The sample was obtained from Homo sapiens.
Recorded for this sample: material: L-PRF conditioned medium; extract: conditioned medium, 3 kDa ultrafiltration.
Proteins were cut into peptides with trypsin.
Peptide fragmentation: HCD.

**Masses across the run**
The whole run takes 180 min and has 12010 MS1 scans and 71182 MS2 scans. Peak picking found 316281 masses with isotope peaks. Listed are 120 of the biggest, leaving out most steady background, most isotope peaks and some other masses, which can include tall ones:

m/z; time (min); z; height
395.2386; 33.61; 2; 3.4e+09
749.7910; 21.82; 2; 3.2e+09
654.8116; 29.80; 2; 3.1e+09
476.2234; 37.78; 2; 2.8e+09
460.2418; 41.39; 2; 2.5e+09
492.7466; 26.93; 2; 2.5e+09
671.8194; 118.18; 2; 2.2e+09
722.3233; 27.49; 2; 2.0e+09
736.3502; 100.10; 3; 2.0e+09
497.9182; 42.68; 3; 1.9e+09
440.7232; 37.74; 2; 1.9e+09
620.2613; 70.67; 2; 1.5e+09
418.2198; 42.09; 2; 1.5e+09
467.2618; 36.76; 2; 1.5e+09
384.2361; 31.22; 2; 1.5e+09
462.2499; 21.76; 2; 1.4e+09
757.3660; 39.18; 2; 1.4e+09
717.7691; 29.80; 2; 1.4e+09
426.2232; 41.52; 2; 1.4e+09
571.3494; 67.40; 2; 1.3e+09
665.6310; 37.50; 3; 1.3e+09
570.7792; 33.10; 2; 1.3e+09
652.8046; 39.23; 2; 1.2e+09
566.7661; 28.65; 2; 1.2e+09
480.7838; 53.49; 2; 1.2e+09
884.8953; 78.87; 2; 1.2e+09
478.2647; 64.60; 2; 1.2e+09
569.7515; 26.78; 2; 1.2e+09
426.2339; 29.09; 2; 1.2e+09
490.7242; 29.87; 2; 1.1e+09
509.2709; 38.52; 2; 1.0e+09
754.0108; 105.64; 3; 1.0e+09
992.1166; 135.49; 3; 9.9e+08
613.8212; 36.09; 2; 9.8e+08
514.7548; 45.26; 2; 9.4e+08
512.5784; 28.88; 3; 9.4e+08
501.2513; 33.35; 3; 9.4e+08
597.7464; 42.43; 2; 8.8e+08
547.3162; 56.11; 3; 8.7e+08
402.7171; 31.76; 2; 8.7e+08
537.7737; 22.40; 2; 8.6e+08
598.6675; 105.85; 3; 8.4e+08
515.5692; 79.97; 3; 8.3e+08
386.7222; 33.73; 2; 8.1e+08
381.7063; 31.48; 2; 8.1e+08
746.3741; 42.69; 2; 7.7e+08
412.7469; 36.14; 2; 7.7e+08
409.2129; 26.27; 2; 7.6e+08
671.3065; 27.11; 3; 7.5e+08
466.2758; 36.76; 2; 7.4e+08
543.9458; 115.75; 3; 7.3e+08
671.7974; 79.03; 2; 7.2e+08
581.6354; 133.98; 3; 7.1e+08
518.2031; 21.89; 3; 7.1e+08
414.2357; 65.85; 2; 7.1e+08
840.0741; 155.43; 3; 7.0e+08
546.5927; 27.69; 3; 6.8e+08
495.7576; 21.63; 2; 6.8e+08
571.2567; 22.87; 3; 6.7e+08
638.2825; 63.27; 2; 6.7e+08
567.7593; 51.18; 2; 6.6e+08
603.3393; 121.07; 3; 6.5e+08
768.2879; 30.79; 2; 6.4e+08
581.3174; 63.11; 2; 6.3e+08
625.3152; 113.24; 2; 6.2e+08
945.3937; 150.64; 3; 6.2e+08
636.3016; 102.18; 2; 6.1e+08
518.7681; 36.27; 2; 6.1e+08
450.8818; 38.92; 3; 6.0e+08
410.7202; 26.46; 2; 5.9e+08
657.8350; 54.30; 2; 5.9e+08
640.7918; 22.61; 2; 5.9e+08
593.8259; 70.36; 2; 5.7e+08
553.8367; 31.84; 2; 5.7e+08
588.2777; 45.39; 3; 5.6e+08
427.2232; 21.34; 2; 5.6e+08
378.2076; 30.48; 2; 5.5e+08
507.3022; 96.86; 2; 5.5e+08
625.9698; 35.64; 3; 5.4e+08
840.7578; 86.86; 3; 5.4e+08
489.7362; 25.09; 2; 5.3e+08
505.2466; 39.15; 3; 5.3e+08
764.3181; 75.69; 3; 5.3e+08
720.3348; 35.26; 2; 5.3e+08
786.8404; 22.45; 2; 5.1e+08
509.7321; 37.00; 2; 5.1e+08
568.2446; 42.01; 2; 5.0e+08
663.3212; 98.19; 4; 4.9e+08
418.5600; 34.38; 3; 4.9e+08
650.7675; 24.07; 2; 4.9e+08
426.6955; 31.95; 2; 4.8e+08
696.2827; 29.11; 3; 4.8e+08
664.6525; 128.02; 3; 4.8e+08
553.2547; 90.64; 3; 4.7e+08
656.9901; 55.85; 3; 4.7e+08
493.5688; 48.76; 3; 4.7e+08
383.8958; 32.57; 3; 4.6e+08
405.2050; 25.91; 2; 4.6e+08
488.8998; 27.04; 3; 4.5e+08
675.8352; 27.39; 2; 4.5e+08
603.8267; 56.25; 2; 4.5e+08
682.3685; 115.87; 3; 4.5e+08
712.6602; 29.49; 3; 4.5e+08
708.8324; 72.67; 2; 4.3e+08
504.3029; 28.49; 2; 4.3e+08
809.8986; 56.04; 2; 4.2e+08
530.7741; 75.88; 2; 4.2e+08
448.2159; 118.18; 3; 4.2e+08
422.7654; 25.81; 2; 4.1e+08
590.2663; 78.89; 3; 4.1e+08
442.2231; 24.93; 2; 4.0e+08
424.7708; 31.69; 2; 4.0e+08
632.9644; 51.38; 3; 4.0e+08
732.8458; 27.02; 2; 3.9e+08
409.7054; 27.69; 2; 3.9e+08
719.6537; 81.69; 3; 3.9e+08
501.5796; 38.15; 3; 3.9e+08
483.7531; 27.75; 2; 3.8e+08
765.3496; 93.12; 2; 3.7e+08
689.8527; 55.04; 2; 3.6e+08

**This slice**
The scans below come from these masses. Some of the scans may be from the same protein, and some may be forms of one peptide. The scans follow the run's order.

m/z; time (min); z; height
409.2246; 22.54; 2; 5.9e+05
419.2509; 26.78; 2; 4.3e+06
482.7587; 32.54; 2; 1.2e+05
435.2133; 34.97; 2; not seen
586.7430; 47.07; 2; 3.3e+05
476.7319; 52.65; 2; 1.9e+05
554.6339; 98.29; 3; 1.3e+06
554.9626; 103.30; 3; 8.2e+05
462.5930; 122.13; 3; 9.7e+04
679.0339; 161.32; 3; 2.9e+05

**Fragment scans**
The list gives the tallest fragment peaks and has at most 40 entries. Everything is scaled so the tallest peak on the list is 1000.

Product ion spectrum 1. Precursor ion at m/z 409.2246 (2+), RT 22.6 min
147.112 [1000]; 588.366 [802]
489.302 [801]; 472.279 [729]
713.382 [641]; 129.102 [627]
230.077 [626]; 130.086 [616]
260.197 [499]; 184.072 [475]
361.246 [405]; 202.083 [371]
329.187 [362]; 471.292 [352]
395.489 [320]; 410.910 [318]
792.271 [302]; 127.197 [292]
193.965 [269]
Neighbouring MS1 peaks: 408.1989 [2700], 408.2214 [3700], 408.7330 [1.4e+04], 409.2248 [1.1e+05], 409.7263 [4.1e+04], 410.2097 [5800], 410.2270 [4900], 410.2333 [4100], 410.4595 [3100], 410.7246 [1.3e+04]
Best candidate: NDVQTLK
Chance of being right: 0.99
Explained peaks: y_1-H2O at 129.102; y_1-NH3 at 130.086; y_1 at 147.112; a_2 at 202.083; b_2 at 230.077; y_2 at 260.197; y_3 at 361.246; y_4-H2O at 471.292; y_4-NH3 at 472.279; y_4 at 489.302; y_5 at 588.366

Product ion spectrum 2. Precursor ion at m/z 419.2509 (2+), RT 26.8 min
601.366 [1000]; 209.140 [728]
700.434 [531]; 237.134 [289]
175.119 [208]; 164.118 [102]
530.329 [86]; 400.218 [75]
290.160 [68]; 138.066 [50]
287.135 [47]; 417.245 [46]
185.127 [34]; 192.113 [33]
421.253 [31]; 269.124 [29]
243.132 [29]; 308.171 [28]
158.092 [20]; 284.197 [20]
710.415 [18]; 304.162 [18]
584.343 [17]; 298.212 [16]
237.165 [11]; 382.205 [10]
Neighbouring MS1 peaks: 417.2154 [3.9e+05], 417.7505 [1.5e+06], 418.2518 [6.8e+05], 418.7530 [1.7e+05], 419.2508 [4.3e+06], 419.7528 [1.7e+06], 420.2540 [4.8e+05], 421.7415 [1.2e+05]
Best candidate: HVAILER
Chance of being right: 0.99
Explained peaks: y_1-NH3 at 158.092; y_1 at 175.119; int. AI at 185.127; a_2 at 209.140; b_2 at 237.134; int. LE at 243.132; int. VAI at 284.197; y_2-NH3 at 287.135; b_3-H2O at 290.160; int. AIL at 298.212; y_2 at 304.162; b_3 at 308.171; y_3-NH3 at 400.218; y_3 at 417.245; b_4 at 421.253; y_4 at 530.329; y_5-NH3 at 584.343; y_5 at 601.366; y_6 at 700.434

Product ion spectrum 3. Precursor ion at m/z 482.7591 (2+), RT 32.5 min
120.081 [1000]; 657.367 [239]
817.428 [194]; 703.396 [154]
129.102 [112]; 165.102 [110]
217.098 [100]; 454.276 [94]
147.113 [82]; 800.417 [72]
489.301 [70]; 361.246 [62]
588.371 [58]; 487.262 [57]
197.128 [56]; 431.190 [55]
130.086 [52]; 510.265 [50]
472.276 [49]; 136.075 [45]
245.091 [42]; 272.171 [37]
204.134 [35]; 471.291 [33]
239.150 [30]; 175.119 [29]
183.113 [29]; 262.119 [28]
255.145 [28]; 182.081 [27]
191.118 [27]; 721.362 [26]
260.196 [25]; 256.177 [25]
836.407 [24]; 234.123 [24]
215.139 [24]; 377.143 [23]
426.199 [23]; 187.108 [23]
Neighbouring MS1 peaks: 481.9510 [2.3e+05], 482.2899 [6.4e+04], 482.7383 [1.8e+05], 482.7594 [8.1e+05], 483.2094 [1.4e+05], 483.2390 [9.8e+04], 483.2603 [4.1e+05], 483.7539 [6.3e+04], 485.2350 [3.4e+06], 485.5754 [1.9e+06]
Relative to scan 1, this peptide measures about 147.07 Da heavier. Shared peaks include scan 1's y_1, y_2, y_3, y_4 and y_5. Shifted by that mass: that scan's b_2 to 377.143 (b_3 here).
Best candidate: FNDVQTLK
Chance of being right: 0.99
Explained peaks: imm F at 120.081; y_1-H2O at 129.102; y_1-NH3 at 130.086; y_1 at 147.113; int. TL-H2O at 197.128; int. TL at 215.139; a_2 at 234.123; b_2-NH3 at 245.091; y_2 at 260.196; b_2 at 262.119; y_3 at 361.246; b_3 at 377.143; y_4-H2O at 471.291; y_4-NH3 at 472.276; y_4 at 489.301; y_5 at 588.371; y_6 at 703.396; y_7-NH3 at 800.417; y_7 at 817.428

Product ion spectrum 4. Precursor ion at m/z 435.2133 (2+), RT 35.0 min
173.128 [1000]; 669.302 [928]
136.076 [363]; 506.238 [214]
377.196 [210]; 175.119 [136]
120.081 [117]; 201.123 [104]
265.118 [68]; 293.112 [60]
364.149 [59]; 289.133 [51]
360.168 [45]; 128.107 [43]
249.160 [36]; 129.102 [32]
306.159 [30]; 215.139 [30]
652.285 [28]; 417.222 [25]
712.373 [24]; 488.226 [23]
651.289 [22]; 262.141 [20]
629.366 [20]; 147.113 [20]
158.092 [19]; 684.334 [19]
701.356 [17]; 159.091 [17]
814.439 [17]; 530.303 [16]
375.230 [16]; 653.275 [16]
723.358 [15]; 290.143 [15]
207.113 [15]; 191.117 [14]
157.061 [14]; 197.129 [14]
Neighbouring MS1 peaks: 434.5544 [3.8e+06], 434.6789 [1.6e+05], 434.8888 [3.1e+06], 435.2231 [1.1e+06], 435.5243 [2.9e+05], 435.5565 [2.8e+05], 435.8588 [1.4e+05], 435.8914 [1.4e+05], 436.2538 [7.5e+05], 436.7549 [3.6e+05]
Best candidate: SIYEAMR
Chance of being right: 0.99
Explained peaks: imm Y at 136.076; y_1-NH3 at 158.092; a_2 at 173.128; y_1 at 175.119; b_2 at 201.123; int. YE-CO at 265.118; y_2-NH3 at 289.133; int. YE at 293.112; y_2 at 306.159; y_3-NH3 at 360.168; int. YEA at 364.149; y_3 at 377.196; y_4-H2O at 488.226; y_4 at 506.238; y_5-H2O at 651.289; y_5 at 669.302

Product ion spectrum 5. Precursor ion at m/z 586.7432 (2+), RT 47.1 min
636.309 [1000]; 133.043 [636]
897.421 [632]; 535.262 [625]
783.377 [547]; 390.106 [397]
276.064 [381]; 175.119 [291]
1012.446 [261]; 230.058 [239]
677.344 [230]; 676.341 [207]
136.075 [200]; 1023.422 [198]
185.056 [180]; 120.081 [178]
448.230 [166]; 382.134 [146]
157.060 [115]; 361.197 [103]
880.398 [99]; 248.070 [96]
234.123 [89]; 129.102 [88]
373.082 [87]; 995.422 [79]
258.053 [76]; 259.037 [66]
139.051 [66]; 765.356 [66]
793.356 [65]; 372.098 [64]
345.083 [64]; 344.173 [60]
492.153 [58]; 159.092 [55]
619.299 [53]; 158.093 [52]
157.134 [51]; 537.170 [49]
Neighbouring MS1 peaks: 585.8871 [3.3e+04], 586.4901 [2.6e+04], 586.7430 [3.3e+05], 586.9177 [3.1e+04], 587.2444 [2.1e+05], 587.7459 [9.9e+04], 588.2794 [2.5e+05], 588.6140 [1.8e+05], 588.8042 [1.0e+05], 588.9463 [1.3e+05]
Best candidate: C[Carbamidomethyl]DNFTSSWR
Chance of being right: 0.99
Explained peaks: imm F at 120.081; a_1 at 133.043; y_1-NH3 at 158.093; imm W at 159.092; y_1 at 175.119; a_2 at 248.070; b_2-H2O at 258.053; b_2 at 276.064; y_2-NH3 at 344.173; y_2 at 361.197; b_3-H2O at 372.098; b_3-NH3 at 373.082; b_3 at 390.106; y_3 at 448.230; y_4 at 535.262; b_4 at 537.170; y_5 at 636.309; y_6 at 783.377; y_7-NH3 at 880.398; y_7 at 897.421; y_8-NH3 at 995.422; y_8 at 1012.446

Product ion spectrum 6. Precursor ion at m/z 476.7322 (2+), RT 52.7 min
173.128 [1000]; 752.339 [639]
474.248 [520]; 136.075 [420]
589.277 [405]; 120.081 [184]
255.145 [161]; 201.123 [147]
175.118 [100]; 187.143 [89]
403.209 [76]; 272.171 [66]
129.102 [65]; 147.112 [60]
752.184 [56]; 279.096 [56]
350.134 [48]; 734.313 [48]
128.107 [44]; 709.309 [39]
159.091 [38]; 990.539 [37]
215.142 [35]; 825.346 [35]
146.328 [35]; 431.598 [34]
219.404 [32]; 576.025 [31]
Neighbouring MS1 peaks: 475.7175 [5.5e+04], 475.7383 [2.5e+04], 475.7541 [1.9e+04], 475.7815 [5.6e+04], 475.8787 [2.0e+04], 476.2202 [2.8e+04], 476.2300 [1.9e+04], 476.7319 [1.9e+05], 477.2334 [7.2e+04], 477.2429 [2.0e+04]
Best candidate: SLYDAMPR
Chance of being right: 0.99
Explained peaks: imm Y at 136.075; a_2 at 173.128; y_1 at 175.118; b_2 at 201.123; y_2-NH3 at 255.145; y_2 at 272.171; int. YD at 279.096; int. YDA at 350.134; y_3 at 403.209; y_4 at 474.248; y_5 at 589.277; y_6 at 752.339

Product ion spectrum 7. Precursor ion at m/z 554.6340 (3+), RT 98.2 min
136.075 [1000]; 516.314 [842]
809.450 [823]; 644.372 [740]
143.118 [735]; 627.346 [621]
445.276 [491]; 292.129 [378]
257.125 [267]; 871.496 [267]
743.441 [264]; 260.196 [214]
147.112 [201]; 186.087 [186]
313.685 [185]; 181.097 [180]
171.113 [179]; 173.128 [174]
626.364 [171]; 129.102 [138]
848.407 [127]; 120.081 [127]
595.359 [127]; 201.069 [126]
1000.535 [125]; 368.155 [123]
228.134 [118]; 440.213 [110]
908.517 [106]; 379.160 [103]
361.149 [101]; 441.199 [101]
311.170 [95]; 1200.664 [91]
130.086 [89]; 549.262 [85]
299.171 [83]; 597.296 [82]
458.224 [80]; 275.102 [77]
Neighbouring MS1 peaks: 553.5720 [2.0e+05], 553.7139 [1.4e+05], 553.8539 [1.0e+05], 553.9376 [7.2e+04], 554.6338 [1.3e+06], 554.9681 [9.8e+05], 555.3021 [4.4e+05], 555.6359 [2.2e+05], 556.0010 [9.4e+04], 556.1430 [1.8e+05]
Best candidate: GIYQSLEGAVQAGQLK
Chance of being right: 0.99
Explained peaks: y_1-H2O at 129.102; y_1-NH3 at 130.086; imm Y at 136.075; a_2 at 143.118; y_1 at 147.112; b_2 at 171.113; int. GQ at 186.087; int. VQ at 228.134; int. QAG at 257.125; y_2 at 260.196; int. YQ at 292.129; int. AVQ at 299.171; int. YQS-H2O at 361.149; int. YQS at 379.160; y_4 at 445.276; int. QSLE at 458.224; y_5 at 516.314; b_5 at 549.262; y_6-NH3 at 627.346; y_6 at 644.372; y_7 at 743.441; b_8 at 848.407; y_9 at 871.496; y_10 at 1000.535; y_12 at 1200.664

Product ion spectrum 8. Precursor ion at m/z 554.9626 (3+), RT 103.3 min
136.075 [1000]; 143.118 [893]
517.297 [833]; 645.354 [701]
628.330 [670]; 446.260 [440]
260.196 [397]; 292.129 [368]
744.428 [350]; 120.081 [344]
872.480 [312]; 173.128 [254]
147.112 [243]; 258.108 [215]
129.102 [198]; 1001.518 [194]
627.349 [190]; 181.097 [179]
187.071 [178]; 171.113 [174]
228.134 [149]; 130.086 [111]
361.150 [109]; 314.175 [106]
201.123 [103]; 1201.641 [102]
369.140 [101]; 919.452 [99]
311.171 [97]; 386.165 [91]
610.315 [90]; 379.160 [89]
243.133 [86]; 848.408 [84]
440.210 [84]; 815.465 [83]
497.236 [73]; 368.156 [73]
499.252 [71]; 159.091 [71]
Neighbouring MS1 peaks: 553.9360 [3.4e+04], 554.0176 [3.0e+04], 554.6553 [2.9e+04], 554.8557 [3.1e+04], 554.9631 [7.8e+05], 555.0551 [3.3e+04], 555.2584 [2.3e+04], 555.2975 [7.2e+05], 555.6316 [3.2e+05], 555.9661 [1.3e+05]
Against scan 7, the neutral mass is about 0.99 Da heavier. Recurring here: scan 7's b_2, b_8, y_1 and y_2. Moved by the same mass: that scan's y_4 to 446.260, y_5 to 517.297, y_6 to 645.354, y_7 to 744.428, y_9 to 872.480.
Best candidate: GIYQSLEGAVQAGQ[Deamidated]LK
Chance of being right: 0.98
Explained peaks: y_1-H2O at 129.102; y_1-NH3 at 130.086; imm Y at 136.075; a_2 at 143.118; y_1 at 147.112; b_2 at 171.113; int. SL-CO at 173.128; int. EG at 187.071; int. SL at 201.123; int. VQ at 228.134; int. LE at 243.133; int. EGA at 258.108; y_2 at 260.196; int. YQ at 292.129; int. YQS-H2O at 361.150; int. YQS at 379.160; int. QAGQ[Deamidated] at 386.165; y_4 at 446.260; y_5 at 517.297; y_6-NH3 at 628.330; y_6 at 645.354; y_7 at 744.428; y_8 at 815.465; b_8 at 848.408; y_9 at 872.480; b_9 at 919.452; y_10 at 1001.518; y_12 at 1201.641

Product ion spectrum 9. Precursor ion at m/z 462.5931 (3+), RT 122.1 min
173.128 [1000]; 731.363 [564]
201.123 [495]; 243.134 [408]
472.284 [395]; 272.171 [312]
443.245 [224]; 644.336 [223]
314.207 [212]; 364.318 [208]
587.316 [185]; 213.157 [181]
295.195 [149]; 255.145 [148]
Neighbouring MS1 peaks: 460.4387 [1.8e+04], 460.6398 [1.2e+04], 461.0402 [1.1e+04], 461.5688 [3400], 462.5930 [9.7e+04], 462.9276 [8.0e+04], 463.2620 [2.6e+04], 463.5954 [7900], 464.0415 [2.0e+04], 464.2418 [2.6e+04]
Best candidate: SLLEVLSGDSLPR
Chance of being right: 0.99
Explained peaks: a_2 at 173.128; b_2 at 201.123; int. VL at 213.157; int. LE at 243.134; y_2-NH3 at 255.145; y_2 at 272.171; b_3 at 314.207; b_4 at 443.245; y_4 at 472.284; y_5 at 587.316; y_6 at 644.336; y_7 at 731.363

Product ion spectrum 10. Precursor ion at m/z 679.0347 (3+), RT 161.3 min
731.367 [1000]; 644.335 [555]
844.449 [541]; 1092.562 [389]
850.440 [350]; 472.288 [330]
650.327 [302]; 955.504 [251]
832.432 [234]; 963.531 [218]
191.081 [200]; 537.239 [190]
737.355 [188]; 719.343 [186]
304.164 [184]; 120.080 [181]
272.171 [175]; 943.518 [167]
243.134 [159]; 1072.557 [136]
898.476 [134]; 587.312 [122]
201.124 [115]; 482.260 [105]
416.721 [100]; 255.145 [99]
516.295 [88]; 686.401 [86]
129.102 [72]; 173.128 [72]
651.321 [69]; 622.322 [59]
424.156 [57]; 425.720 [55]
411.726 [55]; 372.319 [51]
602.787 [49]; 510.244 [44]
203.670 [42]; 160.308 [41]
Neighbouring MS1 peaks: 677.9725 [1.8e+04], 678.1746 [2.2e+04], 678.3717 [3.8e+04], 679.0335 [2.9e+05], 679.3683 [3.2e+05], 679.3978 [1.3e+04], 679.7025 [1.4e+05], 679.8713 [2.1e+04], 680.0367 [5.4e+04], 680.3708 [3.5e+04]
Relative to scan 9, the neutral mass is about 649.32 Da heavier. The peaks in common include scan 9's y_2, y_4, y_5, y_6 and y_7. Shifted by that mass: that scan's b_2 to 850.440 (b_8 here), b_3 to 963.531 (b_9 here), b_4 to 1092.562 (b_10 here).
Best candidate: DGHNLISLLEVLSGDSLPR
Chance of being right: 0.99
Explained peaks: int. IS-CO at 173.128; int. IS at 201.124; int. LE at 243.134; y_2-NH3 at 255.145; y_2 at 272.171; b_8-H2O^2 at 416.721; b_4 at 424.156; b_8^2 at 425.720; y_4 at 472.288; b_9^2 at 482.260; b_5 at 537.239; y_5 at 587.312; y_6 at 644.335; b_6 at 650.327; b_7-H2O at 719.343; y_7 at 731.367; b_7 at 737.355; b_8-H2O at 832.432; y_8 at 844.449; b_8 at 850.440; y_9 at 943.518; b_9 at 963.531; y_10 at 1072.557; b_10 at 1092.562

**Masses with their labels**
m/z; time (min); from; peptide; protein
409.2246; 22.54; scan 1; NDVQTLK; PLEC
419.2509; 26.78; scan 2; HVAILER; PLEC
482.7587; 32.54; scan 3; FNDVQTLK; PLEC
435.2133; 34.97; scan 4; SIYEAMR; PLEC
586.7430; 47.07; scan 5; C[Carbamidomethyl]DNFTSSWR; PLEC
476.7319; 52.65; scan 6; SLYDAMPR; PLEC
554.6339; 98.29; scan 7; GIYQSLEGAVQAGQLK; PLEC
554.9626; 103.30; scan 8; GIYQSLEGAVQAGQ[Deamidated]LK; PLEC
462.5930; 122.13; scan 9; SLLEVLSGDSLPR; PLEC
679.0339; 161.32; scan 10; DGHNLISLLEVLSGDSLPR; PLEC

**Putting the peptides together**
- Scans 1, 2, 3, 4, 5, 6, 7, 8, 9 and 10: 9 peptides of Plectin (PLEC, Q15149). These scans cover residues 209-227, 317-325, 394-401, 478-493, 511-517, 590-597 and 3507-3513 of its 4684 residues.